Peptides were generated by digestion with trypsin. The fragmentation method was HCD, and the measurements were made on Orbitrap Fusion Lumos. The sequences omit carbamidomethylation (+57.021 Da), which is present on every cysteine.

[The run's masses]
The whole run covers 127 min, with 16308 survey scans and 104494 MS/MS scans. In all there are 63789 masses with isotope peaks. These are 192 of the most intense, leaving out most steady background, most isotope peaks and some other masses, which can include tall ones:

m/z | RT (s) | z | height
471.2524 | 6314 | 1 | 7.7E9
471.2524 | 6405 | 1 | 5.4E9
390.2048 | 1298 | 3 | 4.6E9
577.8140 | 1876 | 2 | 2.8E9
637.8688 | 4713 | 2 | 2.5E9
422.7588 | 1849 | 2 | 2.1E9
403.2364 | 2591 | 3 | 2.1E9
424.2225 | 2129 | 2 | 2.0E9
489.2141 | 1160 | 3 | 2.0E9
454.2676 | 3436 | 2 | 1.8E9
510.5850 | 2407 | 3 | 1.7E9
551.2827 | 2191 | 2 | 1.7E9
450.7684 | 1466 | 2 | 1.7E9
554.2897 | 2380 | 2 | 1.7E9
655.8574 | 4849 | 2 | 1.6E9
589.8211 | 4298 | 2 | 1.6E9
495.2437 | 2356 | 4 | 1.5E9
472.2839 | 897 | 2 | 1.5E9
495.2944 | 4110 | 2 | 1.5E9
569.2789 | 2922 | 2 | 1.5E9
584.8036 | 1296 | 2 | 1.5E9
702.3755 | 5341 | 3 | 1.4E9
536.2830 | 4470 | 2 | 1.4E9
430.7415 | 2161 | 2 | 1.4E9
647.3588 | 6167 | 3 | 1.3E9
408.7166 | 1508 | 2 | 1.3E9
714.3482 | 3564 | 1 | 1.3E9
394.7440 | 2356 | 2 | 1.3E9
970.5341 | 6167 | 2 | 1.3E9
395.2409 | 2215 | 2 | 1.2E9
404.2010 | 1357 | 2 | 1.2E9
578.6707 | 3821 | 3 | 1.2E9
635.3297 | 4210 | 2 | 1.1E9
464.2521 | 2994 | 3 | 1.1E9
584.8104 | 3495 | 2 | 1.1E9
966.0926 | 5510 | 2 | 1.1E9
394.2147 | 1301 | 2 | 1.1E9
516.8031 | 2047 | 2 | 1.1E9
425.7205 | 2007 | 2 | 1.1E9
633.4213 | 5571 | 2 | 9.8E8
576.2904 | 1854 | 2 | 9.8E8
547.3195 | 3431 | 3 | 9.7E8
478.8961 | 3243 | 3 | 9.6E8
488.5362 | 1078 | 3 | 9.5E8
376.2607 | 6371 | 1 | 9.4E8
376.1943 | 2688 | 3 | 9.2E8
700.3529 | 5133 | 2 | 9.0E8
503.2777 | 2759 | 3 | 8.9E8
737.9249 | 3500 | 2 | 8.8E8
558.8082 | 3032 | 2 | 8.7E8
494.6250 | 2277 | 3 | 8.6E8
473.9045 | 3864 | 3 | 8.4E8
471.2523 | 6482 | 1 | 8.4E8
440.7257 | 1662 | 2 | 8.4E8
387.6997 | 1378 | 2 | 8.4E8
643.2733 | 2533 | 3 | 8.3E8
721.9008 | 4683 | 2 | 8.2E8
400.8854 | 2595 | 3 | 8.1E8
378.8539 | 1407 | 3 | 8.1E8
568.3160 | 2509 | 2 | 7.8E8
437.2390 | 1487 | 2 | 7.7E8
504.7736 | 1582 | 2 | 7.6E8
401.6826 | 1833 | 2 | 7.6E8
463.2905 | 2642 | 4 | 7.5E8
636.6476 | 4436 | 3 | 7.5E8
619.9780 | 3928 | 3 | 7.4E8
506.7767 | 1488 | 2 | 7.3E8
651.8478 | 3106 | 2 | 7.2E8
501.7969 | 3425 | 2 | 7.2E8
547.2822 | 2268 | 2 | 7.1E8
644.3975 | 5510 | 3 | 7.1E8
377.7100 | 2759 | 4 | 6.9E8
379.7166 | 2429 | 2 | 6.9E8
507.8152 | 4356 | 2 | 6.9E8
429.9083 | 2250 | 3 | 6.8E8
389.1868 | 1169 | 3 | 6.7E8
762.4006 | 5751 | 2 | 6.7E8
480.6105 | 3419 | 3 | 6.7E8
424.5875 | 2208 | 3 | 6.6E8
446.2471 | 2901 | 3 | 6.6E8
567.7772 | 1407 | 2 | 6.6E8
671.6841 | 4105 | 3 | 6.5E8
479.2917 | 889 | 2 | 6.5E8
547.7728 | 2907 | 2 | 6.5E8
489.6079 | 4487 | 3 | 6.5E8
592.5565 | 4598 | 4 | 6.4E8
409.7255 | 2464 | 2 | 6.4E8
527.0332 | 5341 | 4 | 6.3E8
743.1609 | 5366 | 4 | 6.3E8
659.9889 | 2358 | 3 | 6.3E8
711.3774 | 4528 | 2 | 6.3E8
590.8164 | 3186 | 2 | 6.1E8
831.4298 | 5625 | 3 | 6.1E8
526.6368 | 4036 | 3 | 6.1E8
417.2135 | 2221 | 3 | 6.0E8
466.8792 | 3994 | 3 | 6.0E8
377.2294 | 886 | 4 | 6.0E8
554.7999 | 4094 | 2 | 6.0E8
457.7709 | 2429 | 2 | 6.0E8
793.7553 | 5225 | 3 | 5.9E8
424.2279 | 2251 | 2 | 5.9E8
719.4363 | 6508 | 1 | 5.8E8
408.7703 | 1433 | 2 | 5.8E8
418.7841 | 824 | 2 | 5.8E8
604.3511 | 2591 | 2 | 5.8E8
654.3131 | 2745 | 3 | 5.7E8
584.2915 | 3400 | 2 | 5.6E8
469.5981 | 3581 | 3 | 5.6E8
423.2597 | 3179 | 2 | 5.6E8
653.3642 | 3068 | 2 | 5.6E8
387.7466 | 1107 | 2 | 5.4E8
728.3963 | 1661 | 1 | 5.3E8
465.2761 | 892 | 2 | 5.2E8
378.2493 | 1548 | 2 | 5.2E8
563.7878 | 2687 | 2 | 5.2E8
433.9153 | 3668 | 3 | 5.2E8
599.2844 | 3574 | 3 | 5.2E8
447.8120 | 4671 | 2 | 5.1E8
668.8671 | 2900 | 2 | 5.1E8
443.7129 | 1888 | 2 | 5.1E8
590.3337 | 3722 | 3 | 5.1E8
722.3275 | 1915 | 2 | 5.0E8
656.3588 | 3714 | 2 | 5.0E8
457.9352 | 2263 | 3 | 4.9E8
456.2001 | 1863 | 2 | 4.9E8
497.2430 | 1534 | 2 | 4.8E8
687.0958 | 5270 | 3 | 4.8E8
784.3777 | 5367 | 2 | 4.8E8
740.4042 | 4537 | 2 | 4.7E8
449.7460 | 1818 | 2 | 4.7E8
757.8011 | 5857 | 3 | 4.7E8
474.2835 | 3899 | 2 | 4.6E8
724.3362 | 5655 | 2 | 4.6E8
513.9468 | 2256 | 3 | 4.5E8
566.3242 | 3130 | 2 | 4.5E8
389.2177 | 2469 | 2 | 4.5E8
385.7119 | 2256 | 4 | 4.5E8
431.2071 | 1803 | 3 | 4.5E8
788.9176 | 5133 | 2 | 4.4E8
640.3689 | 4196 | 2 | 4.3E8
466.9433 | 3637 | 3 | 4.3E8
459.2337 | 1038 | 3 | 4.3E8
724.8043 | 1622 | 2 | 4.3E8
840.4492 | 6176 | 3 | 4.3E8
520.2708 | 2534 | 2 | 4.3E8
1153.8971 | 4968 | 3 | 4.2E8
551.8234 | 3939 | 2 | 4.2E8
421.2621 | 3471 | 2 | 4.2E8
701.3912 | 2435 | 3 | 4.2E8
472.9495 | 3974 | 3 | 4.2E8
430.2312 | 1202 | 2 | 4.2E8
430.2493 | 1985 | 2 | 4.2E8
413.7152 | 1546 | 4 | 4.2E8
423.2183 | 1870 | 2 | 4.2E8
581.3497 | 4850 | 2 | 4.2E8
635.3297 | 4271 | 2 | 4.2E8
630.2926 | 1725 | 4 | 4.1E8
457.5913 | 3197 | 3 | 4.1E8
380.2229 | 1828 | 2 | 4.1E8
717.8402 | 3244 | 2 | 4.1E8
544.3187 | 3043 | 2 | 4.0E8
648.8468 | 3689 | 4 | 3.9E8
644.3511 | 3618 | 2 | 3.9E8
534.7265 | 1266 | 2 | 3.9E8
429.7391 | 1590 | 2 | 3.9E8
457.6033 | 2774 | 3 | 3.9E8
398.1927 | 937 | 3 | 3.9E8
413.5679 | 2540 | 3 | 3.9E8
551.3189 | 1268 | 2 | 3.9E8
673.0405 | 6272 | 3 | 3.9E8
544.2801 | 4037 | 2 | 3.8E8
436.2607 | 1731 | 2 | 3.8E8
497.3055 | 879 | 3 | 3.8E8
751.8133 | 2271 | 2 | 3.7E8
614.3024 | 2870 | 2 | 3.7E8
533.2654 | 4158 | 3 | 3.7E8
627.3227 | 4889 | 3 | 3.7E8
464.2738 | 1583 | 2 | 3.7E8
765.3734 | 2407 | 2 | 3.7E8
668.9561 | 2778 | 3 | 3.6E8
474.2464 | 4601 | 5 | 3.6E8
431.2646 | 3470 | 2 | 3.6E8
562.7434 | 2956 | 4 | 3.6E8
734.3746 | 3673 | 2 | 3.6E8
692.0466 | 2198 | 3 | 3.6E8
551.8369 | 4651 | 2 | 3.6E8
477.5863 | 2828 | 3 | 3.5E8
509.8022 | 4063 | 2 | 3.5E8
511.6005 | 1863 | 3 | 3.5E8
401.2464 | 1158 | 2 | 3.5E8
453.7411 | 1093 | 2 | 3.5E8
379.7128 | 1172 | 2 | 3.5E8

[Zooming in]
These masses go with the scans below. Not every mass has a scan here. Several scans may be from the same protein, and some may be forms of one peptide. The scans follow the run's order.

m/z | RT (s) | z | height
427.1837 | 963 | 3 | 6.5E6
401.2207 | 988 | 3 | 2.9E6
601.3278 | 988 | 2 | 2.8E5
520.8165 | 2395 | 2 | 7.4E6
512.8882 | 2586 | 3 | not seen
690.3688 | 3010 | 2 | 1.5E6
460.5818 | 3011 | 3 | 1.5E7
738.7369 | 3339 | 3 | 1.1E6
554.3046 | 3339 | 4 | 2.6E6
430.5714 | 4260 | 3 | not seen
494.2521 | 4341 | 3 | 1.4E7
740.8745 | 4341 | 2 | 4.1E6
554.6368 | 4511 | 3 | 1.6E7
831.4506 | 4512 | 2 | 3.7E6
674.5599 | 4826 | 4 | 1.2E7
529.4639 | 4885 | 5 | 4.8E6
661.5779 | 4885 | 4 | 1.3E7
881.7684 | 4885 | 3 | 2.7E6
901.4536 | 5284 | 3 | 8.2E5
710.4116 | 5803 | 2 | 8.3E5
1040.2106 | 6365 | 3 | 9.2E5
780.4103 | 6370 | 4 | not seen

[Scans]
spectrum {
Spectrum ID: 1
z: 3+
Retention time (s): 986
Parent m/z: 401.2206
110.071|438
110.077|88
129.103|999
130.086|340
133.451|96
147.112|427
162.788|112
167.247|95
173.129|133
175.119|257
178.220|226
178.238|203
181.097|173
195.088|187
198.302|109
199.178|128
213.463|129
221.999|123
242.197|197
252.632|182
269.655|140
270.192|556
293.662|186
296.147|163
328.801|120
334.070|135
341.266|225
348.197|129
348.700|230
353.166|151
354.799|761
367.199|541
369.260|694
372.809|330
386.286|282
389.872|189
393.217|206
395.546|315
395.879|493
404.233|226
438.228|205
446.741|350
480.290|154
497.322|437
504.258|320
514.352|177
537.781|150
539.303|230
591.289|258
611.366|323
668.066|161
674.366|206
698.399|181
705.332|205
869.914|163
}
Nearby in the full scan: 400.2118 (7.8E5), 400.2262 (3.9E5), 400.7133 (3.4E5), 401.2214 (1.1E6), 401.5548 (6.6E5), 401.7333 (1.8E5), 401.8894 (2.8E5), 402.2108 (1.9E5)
Fragment annotation:
  110.071 imm(H)
  129.103 y1-H2O
  130.086 y1-NH3
  147.112 y1
  195.088 HG internal
  242.197 a2
  252.632 y4²⁺
  270.192 b2
  296.147 y5²⁺
  341.266 a3
  353.166 y6²⁺
  367.199 y3
  369.260 b3
  395.546 precursor-NH3³⁺
  438.228 b8-NH3²⁺
  446.741 b8²⁺
  480.290 b4-NH3
  497.322 b4
  504.258 y4
  591.289 y5
  611.366 b5
  698.399 b6
  705.332 y6
Call: RIVQNSHGYK
Match probability: 99%

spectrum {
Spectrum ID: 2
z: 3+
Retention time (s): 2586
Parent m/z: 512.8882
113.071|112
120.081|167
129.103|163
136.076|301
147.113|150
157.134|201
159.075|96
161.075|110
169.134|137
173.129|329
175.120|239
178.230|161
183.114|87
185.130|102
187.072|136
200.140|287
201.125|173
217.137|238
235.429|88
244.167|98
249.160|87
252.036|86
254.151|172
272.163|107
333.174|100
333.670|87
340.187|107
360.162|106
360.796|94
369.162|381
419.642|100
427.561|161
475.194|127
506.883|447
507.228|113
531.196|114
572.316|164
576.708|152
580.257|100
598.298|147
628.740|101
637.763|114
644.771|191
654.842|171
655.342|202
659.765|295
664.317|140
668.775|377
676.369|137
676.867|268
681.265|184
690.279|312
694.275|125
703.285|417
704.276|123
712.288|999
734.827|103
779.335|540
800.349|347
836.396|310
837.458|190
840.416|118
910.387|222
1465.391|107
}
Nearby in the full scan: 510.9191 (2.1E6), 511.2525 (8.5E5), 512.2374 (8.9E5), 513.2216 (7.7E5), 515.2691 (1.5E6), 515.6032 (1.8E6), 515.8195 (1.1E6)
Fragment annotation:
  136.076 imm(Y)
  173.129 a2
  175.120 y1
  183.114 b2-H2O
  201.125 b2
  244.167 a3
  254.151 b3-H2O
  272.163 b3
  475.194 y14³⁺
  506.883 precursor-H2O³⁺
  576.708 y11²⁺
  659.765 y13-H2O²⁺
  668.775 y13²⁺
  703.285 y14-H2O²⁺
  712.288 y14²⁺
  800.349 y7
Call: LSALAAGDGSGYTCR and a calcium ion in place of two protons (+37.947 Da), position not fixed by the fragments
Match probability: 40%

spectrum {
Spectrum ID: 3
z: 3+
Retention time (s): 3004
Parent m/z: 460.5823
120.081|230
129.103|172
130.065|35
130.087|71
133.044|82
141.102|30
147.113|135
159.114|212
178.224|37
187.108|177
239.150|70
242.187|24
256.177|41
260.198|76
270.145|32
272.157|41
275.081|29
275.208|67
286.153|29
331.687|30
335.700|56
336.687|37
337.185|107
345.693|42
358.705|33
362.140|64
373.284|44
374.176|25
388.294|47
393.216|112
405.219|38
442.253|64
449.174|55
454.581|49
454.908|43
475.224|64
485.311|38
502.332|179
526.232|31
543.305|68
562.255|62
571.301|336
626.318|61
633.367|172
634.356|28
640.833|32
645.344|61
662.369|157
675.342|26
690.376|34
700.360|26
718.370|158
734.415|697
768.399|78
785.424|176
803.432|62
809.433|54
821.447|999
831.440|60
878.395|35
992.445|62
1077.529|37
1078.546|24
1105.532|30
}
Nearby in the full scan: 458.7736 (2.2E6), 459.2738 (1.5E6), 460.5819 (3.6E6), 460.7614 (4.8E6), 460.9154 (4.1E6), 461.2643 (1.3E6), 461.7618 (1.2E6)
Fragment annotation:
  120.081 imm(F)
  129.103 y1-H2O
  130.087 y1-NH3
  133.044 imm(C(cam))
  147.113 y1
  239.150 b2-NH3
  256.177 b2
  275.208 y2
  286.153 b4²⁺
  331.687 y5²⁺
  388.294 y3
  405.219 y6²⁺
  442.253 b3
  454.581 precursor-H2O³⁺
  454.908 precursor-NH3³⁺
  485.311 y4-NH3
  502.332 y4
  543.305 a4
  571.301 b4
  640.833 y9²⁺
  645.344 y5-NH3
  662.369 y5
  690.376 a5
  700.360 b5-H2O
  718.370 b5
  809.433 y6
  878.395 b6
  992.445 b7
  1077.529 a8
  1105.532 b8
Call: VRWEFCNLKK
Match probability: 99%
Probably co-isolated: VSTMEIIK, charge 2, m/z 460.76; its peaks: b2 187.108, y2 260.198, y3 373.284, y5 633.367, y6 734.415, y7 821.447

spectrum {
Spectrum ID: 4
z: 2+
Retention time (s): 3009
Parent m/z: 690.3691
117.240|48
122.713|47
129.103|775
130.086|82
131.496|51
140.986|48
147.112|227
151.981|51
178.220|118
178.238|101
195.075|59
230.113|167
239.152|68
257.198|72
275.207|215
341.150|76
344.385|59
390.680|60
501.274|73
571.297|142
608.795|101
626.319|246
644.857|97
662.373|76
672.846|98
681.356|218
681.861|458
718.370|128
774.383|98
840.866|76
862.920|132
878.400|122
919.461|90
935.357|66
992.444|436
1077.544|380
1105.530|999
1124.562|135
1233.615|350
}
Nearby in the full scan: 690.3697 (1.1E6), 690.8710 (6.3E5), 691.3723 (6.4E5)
The same neutral mass as scan 3, at another charge and at about the same time. The peaks in common include that scan's b4, b5, b6, b7, b8, y1, y2 and y5.
Fragment annotation:
  129.103 y1-H2O
  130.086 y1-NH3
  147.112 y1
  239.152 b2-NH3
  257.198 y2-H2O
  275.207 y2
  571.297 b4
  608.795 b9-NH3²⁺
  662.373 y5
  681.356 precursor-H2O²⁺
  681.861 precursor-NH3²⁺
  718.370 b5
  878.400 b6
  992.444 b7
  1105.530 b8
  1124.562 y8
  1233.615 b9
Call: VRWEFCNLKK
Match probability: 99%

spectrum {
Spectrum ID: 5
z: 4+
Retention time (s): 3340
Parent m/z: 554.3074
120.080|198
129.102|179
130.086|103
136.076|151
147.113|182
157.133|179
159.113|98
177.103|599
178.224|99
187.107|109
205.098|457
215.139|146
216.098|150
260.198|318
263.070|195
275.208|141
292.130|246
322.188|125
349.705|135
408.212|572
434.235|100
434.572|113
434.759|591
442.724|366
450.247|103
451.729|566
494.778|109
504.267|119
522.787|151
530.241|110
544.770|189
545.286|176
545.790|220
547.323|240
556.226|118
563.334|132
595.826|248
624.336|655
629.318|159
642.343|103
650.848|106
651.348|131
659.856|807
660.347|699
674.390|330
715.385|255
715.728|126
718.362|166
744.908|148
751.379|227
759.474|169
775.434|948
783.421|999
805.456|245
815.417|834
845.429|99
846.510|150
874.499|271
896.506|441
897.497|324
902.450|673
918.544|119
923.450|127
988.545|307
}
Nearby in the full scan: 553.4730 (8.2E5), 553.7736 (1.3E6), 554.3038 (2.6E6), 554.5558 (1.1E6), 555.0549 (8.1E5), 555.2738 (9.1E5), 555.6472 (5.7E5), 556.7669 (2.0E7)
Fragment annotation:
  129.102 y1-H2O
  130.086 y1-NH3
  136.076 imm(Y)
  147.113 y1
  275.208 y2
  322.188 IAH internal
  450.247 b5
  494.778 y9²⁺
  563.334 b6
  595.826 y11²⁺
  624.336 y12²⁺
  650.848 y13-H2O²⁺
  651.348 y13-NH3²⁺
  659.856 y13²⁺
  674.390 y6
  744.908 y15²⁺
  775.434 y7
  783.421 b8
  874.499 y8
  896.506 b9
  988.545 y9
Call: AGIAHLYGIAGTTNVTGDQVKK
Match probability: 90%

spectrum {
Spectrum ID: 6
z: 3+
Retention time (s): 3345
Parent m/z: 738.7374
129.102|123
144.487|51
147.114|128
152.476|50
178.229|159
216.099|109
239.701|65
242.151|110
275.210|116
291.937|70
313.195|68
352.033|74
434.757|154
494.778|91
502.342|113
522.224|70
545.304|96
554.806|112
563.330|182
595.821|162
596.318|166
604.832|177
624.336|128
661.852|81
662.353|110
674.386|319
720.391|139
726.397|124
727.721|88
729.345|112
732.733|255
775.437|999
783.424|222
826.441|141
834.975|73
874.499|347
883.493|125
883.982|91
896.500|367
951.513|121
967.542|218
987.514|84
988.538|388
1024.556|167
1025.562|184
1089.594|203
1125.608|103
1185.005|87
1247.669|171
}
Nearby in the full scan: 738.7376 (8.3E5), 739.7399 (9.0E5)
Same neutral mass as scan 5, at another charge and at about the same time. The peaks in common include scan 5's y2, y6, y7, y8, y9, y9²⁺, y11²⁺ and y12²⁺.
Fragment annotation:
  129.102 y1-H2O
  147.114 y1
  216.099 TN internal
  242.151 b3
  275.210 y2
  494.778 y9²⁺
  502.342 y4
  545.304 y10²⁺
  563.330 b6
  595.821 y11²⁺
  596.318 y11²⁺ iso1
  604.832 b13-H2O²⁺
  624.336 y12²⁺
  661.852 b14-H2O²⁺
  662.353 b14-H2O²⁺ iso1
  674.386 y6
  720.391 b15²⁺
  726.397 b7
  732.733 precursor-H2O³⁺
  775.437 y7
  783.424 b8
  826.441 y16²⁺
  874.499 y8
  896.500 b9
  951.513 y18²⁺
  967.542 b10
  988.538 y9
  1024.556 b11
  1025.562 b11 iso1
  1089.594 y10
  1125.608 b12
  1247.669 y12
Call: AGIAHLYGIAGTTNVTGDQVKK
Match probability: 99%

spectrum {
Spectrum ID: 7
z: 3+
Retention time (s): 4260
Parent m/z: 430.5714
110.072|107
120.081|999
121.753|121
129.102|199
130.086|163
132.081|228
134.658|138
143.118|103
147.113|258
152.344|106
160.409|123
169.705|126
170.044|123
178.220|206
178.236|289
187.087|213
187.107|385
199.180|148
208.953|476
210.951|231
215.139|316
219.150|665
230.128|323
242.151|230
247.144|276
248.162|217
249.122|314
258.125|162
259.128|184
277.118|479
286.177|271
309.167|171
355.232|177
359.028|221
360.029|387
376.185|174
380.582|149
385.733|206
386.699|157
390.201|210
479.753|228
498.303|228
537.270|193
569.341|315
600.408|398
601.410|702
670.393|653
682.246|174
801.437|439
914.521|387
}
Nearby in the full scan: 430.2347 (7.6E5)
Fragment annotation:
  110.072 imm(H)
  120.081 imm(F)
  129.102 y1-H2O
  130.086 y1-NH3
  147.113 y1
  219.150 a2
  247.144 b2
  248.162 y2
  286.177 TAL internal
  376.185 b3
  390.201 FEL internal
  498.303 y4
  569.341 y5
  670.393 y6
  801.437 y7
  914.521 y8
Call: VFELMTALHTK
Match probability: 99%

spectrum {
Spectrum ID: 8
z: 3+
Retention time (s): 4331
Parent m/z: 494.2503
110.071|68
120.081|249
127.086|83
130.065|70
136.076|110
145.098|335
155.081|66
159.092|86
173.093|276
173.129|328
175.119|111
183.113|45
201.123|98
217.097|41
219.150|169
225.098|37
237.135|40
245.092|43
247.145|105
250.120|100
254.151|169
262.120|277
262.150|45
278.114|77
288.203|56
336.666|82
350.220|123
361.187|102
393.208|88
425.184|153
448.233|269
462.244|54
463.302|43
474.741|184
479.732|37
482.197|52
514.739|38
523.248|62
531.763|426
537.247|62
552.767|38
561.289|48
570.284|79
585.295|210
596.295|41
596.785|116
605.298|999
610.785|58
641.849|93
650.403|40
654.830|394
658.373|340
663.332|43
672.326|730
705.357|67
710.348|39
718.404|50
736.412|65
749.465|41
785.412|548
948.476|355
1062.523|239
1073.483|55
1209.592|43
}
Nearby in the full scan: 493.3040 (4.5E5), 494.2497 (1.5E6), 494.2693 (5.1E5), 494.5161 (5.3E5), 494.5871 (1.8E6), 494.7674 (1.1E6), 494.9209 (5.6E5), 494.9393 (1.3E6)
Fragment annotation:
  110.071 imm(H)
  120.081 imm(F)
  136.076 imm(Y)
  145.098 a2
  155.081 b2-H2O
  173.093 b2
  173.129 TV-CO internal
  175.119 y1
  183.113 TV-H2O internal
  201.123 TV internal
  219.150 VF-CO internal
  225.098 SH internal
  247.145 VF internal
  250.120 NY-CO internal
  254.151 b3-H2O
  262.120 FN internal
  278.114 NY internal
  288.203 y2
  336.666 y5²⁺
  361.187 VFN internal
  393.208 y6²⁺
  425.184 FNY internal
  448.233 y3
  474.741 y7²⁺
  523.248 y8-NH3²⁺
  531.763 y8²⁺
  585.295 y4
  596.295 y9-H2O²⁺
  596.785 y9-NH3²⁺
  605.298 y9²⁺
  654.830 y10²⁺
  672.326 y5
  705.357 y11²⁺
  785.412 y6
  948.476 y7
  1062.523 y8
  1209.592 y9
Call: ATVFNYLSHCIR
Match probability: 99%

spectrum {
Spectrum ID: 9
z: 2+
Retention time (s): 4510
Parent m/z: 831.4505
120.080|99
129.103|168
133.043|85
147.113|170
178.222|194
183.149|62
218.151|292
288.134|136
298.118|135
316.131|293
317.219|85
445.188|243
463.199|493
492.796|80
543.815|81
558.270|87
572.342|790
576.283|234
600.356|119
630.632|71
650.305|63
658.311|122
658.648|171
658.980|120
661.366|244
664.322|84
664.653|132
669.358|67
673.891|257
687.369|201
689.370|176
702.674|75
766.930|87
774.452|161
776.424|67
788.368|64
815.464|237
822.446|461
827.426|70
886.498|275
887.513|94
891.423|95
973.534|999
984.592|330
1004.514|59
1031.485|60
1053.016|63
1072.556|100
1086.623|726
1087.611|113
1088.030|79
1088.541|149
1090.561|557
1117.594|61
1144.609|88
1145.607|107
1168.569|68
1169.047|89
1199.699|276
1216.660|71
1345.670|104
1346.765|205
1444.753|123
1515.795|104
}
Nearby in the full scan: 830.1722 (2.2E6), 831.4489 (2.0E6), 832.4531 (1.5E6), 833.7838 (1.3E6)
Fragment annotation:
  120.080 imm(F)
  129.103 y1-H2O
  147.113 y1
  218.151 y2
  288.134 a2
  298.118 b2-H2O
  316.131 b2
  317.219 y3
  445.188 b3-H2O
  463.199 b3
  543.815 y11²⁺
  558.270 b4-H2O
  572.342 y6
  576.283 b4
  600.356 y12²⁺
  669.358 y7-H2O
  673.891 y13²⁺
  687.369 y7
  689.370 b5
  766.930 y14²⁺
  815.464 y8
  822.446 precursor-H2O²⁺
  886.498 y9
  973.534 y10
  1072.556 b9-H2O
  1086.623 y11
  1090.561 b9
  1199.699 y12
  1345.670 b12
  1346.765 y13
  1444.753 b13
  1515.795 b14
Call: EWFLLSAKDPSAVAK
Match probability: 99%

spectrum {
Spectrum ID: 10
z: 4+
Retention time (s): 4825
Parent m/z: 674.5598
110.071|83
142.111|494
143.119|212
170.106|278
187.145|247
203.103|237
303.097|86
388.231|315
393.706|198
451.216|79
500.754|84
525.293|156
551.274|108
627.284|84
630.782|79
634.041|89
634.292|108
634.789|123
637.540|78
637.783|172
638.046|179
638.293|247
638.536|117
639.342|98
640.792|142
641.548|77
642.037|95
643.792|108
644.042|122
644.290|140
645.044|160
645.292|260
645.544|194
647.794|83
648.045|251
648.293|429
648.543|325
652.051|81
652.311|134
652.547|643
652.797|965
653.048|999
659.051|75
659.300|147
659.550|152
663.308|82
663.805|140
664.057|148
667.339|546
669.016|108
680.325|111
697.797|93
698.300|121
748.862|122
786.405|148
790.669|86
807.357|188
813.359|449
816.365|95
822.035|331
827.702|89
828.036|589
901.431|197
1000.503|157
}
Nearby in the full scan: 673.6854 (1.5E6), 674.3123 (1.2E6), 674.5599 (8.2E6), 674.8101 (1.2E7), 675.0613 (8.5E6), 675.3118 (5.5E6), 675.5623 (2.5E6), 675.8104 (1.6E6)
Fragment annotation:
  110.071 imm(H)
  187.145 a2
  388.231 y3
  393.706 y6²⁺
  451.216 y7²⁺
  500.754 y8²⁺
  525.293 y4
  639.342 y5
  667.339 y11²⁺
  786.405 y6
  827.702 y20³⁺
  901.431 y7
  1000.503 y8
Call: TILDDLRTEDHFSVVDFNHNVR plus an iron(III) ion in place of three protons (+52.911 Da), site not determined
Match probability: 40%

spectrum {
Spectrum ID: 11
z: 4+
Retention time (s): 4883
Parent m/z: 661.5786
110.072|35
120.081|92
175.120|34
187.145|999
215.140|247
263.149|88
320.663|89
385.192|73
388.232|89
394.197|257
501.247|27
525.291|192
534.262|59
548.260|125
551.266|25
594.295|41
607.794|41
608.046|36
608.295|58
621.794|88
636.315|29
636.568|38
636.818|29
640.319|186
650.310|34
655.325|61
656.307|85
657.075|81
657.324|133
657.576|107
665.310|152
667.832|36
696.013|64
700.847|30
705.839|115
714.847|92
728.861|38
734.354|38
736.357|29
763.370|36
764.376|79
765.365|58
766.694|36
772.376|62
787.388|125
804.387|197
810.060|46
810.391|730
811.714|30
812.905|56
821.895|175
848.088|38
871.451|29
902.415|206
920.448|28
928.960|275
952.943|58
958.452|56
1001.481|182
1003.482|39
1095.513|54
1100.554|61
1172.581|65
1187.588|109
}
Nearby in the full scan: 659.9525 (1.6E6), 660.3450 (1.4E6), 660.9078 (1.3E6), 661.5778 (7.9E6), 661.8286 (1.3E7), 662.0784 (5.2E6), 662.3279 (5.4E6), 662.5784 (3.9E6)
Fragment annotation:
  110.072 imm(H)
  120.081 imm(F)
  175.120 y1
  187.145 a2
  215.140 b2
  263.149 y4²⁺
  320.663 y5²⁺
  388.232 y3
  394.197 y6²⁺
  501.247 y8²⁺
  525.291 y4
  594.295 y10²⁺
  608.046 y20⁴⁺
  608.295 y20⁴⁺ iso1
  636.315 y21⁴⁺
  636.568 y21⁴⁺ iso1
  636.818 y21⁴⁺ iso2
  640.319 y5
  655.325 b11²⁺
  657.075 precursor-H2O⁴⁺
  657.324 precursor-NH3⁴⁺
  657.576 precursor-NH3⁴⁺ iso1
  667.832 y11²⁺
  696.013 y17³⁺
  728.861 b12²⁺
  734.354 y18³⁺
  736.357 y12²⁺
  763.370 b13-H2O²⁺
  772.376 b13²⁺
  787.388 y6
  810.391 y20³⁺
  812.905 b14-H2O²⁺
  848.088 y21³⁺
  871.451 b15²⁺
  902.415 y7
  920.448 b16-NH3²⁺
  928.960 b16²⁺
  1001.481 y8
  1100.554 y9
  1172.581 b10
  1187.588 y10
Call: TILDDLRTEDHFSVVDFN[+0.9840]HNVR
Match probability: 99%

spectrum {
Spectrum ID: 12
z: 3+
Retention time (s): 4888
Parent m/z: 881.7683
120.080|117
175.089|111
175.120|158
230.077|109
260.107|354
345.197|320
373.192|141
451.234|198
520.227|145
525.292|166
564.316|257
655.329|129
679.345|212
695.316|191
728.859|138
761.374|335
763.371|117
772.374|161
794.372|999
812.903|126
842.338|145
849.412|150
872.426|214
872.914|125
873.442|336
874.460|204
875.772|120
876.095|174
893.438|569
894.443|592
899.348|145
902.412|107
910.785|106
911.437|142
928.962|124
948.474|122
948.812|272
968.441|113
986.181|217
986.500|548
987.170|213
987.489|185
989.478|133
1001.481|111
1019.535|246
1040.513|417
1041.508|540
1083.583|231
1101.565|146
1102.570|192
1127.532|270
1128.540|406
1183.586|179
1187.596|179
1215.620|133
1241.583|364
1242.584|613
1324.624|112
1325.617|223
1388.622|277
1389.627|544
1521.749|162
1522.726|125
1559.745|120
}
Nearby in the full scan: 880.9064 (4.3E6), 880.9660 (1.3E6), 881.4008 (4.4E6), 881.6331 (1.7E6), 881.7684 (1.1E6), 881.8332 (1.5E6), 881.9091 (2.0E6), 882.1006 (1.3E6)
Same neutral mass as scan 11, at another charge and at about the same time. The peaks in common include that scan's b12²⁺, b13²⁺, b16²⁺, y1, y4, y7, y8 and y10.
Fragment annotation:
  120.080 imm(F)
  175.120 y1
  525.292 y4
  655.329 b11²⁺
  728.859 b12²⁺
  763.371 b13-H2O²⁺
  772.374 b13²⁺
  812.903 b14-H2O²⁺
  875.772 precursor-H2O³⁺
  876.095 precursor-NH3³⁺
  902.412 y7
  928.962 b16²⁺
  1001.481 y8
  1040.513 b9-NH3
  1041.508 b9-NH3 iso1
  1128.540 b19²⁺
  1187.596 y10
Call: TILDDLRTEDHFSVVDFN[+0.9840]HNVR
Match probability: 85%

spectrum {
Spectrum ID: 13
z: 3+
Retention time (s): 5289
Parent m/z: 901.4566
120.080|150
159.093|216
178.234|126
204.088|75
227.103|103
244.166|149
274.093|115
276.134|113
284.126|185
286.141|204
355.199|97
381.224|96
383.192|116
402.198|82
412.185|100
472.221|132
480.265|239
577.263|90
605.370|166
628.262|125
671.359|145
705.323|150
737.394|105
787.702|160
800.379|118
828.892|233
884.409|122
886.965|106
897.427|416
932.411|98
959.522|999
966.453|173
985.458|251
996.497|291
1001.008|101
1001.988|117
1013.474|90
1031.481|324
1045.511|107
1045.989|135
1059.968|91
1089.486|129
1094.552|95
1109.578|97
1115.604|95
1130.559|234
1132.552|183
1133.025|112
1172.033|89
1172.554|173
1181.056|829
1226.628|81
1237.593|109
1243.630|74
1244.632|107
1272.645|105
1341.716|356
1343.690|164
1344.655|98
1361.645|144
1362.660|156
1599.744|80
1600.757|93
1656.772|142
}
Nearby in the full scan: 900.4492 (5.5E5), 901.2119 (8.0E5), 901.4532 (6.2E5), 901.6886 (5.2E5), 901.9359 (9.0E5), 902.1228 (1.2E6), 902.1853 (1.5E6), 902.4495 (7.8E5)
Fragment annotation:
  120.080 imm(F)
  284.126 GPE internal
  286.141 EGV internal
  383.192 PEGV internal
  412.185 b5
  480.265 y8²⁺
  605.370 y5
  628.262 b7
  671.359 y12²⁺
  959.522 y8
  985.458 b10
  1115.604 y10
  1132.552 b11
  1226.628 y11-H2O
  1341.716 y12
  1361.645 b13
  1362.660 b13 iso1
Call: GAGPESEPFIFQTPEGVPEQPTFLK
Match probability: 90%

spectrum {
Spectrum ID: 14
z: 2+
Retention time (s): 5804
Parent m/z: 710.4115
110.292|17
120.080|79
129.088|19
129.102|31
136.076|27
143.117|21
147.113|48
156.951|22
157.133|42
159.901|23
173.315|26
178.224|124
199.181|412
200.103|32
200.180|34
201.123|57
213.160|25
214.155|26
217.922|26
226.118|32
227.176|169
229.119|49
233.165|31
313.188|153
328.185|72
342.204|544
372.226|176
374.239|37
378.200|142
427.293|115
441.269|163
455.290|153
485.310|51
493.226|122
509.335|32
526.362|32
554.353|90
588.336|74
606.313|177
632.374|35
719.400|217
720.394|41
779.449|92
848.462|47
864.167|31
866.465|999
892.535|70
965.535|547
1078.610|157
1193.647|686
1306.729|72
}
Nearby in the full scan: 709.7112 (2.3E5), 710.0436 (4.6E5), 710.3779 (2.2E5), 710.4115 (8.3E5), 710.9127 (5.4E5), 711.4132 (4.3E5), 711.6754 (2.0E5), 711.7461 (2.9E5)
Fragment annotation:
  120.080 imm(F)
  129.102 y1-H2O
  147.113 y1
  199.181 a2
  201.123 LD-CO internal
  213.160 LV internal
  227.176 b2
  229.119 LD internal
  328.185 DLV internal
  342.204 b3
  378.200 y4
  427.293 a4
  441.269 LDLV internal
  455.290 b4
  493.226 y5
  526.362 a5
  554.353 b5
  606.313 y6
  719.400 y7
  848.462 y8-H2O
  866.465 y8
  965.535 y9
  1078.610 y10
  1193.647 y11
  1306.729 y12
Call: LLDLVFLLDGSSK
Match probability: 99%

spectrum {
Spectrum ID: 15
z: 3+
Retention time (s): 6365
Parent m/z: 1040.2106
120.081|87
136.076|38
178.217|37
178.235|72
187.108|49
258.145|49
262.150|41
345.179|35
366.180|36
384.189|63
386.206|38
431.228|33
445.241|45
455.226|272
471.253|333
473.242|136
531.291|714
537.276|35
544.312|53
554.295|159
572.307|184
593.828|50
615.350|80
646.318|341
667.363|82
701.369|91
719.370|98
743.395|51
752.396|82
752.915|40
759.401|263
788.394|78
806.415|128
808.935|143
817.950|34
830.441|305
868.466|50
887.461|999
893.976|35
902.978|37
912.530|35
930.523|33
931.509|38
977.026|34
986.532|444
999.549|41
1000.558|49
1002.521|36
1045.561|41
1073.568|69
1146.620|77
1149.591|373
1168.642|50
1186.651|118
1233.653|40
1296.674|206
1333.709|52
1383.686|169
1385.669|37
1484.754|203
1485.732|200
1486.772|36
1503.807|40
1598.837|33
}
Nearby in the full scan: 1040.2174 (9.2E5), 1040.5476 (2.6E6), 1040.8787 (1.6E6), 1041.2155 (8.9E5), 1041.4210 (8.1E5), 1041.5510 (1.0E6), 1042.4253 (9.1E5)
Fragment annotation:
  120.081 imm(F)
  136.076 imm(Y)
  187.108 b2
  258.145 b3
  262.150 y2
  345.179 b4
  384.189 b5-H2O
  431.228 VFSP internal
  445.241 a6
  455.226 b6-H2O
  473.242 b6
  531.291 y5
  544.312 a7
  554.295 b7-H2O
  572.307 b7
  615.350 PVALFS internal
  646.318 y6
  701.369 b8-H2O
  719.370 b8
  759.401 y7
  788.394 b9-H2O
  806.415 b9
  830.441 y8
  887.461 y9
  986.532 y10
  1002.521 b11
  1073.568 b12
  1149.591 y11
  1168.642 b13-H2O
  1186.651 b13
  1296.674 y12
  1333.709 b14
  1383.686 y13
  1484.754 y14
  1503.807 b16-H2O
Call: SVASGAVFSPVALFSTLTSFYVGALDPTASR
Match probability: 99%

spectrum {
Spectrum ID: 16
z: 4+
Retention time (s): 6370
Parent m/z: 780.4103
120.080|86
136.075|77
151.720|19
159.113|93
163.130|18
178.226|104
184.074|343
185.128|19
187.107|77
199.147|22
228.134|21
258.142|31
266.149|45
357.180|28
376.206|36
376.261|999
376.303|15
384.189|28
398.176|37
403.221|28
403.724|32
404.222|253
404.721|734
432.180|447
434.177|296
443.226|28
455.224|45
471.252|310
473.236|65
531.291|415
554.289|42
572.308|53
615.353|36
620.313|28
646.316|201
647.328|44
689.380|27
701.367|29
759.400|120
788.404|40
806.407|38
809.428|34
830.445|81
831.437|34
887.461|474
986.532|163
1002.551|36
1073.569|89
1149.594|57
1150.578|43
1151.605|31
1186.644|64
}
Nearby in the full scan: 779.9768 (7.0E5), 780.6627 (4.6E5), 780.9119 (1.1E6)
Same neutral mass as scan 15, at another charge and at about the same time. Shared peaks include scan 15's b13, y5, y6, y7, y8, y9, y10 and y11.
Fragment annotation:
  120.080 imm(F)
  136.075 imm(Y)
  159.113 a2
  187.107 b2
  228.134 GAV internal
  258.142 b3
  266.149 y5²⁺
  357.180 GALD internal
  384.189 b5-H2O
  398.176 SFY internal
  403.221 STLT internal
  455.224 b6-H2O
  473.236 b6
  531.291 y5
  554.289 b7-H2O
  572.308 b7
  615.353 PVALFS internal
  646.316 y6
  701.367 b8-H2O
  759.400 y7
  788.404 b9-H2O
  806.407 b9
  830.445 y8
  887.461 y9
  986.532 y10
  1073.569 b12
  1149.594 y11
  1186.644 b13
Call: SVASGAVFSPVALFSTLTSFYVGALDPTASR
Match probability: 90%

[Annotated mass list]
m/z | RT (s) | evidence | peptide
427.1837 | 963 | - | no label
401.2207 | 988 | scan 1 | RIVQNSHGYK
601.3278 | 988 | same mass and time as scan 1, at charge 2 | RIVQNSHGYK
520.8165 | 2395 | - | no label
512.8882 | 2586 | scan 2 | LSALAAGDGSGYTCR with a calcium ion in place of two protons (+37.947 Da) (unlocalised) (only a guess)
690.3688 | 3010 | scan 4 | VRWEFCNLKK
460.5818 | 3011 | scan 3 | VRWEFCNLKK
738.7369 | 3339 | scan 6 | AGIAHLYGIAGTTNVTGDQVKK
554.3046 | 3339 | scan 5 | AGIAHLYGIAGTTNVTGDQVKK
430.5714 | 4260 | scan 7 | VFELMTALHTK
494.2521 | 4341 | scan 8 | ATVFNYLSHCIR
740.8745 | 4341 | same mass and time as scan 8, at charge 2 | ATVFNYLSHCIR
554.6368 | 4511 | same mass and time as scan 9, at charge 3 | EWFLLSAKDPSAVAK
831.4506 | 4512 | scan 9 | EWFLLSAKDPSAVAK
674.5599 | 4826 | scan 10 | TILDDLRTEDHFSVVDFNHNVR with an iron(III) ion in place of three protons (+52.911 Da); the site is not settled (only a guess)
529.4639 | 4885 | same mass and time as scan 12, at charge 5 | TILDDLRTEDHFSVVDFN[+0.9840]HNVR
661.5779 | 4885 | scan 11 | TILDDLRTEDHFSVVDFN[+0.9840]HNVR
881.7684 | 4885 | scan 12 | TILDDLRTEDHFSVVDFN[+0.9840]HNVR
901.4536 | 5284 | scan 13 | GAGPESEPFIFQTPEGVPEQPTFLK
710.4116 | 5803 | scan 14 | LLDLVFLLDGSSK
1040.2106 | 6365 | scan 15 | SVASGAVFSPVALFSTLTSFYVGALDPTASR
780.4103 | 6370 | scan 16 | SVASGAVFSPVALFSTLTSFYVGALDPTASR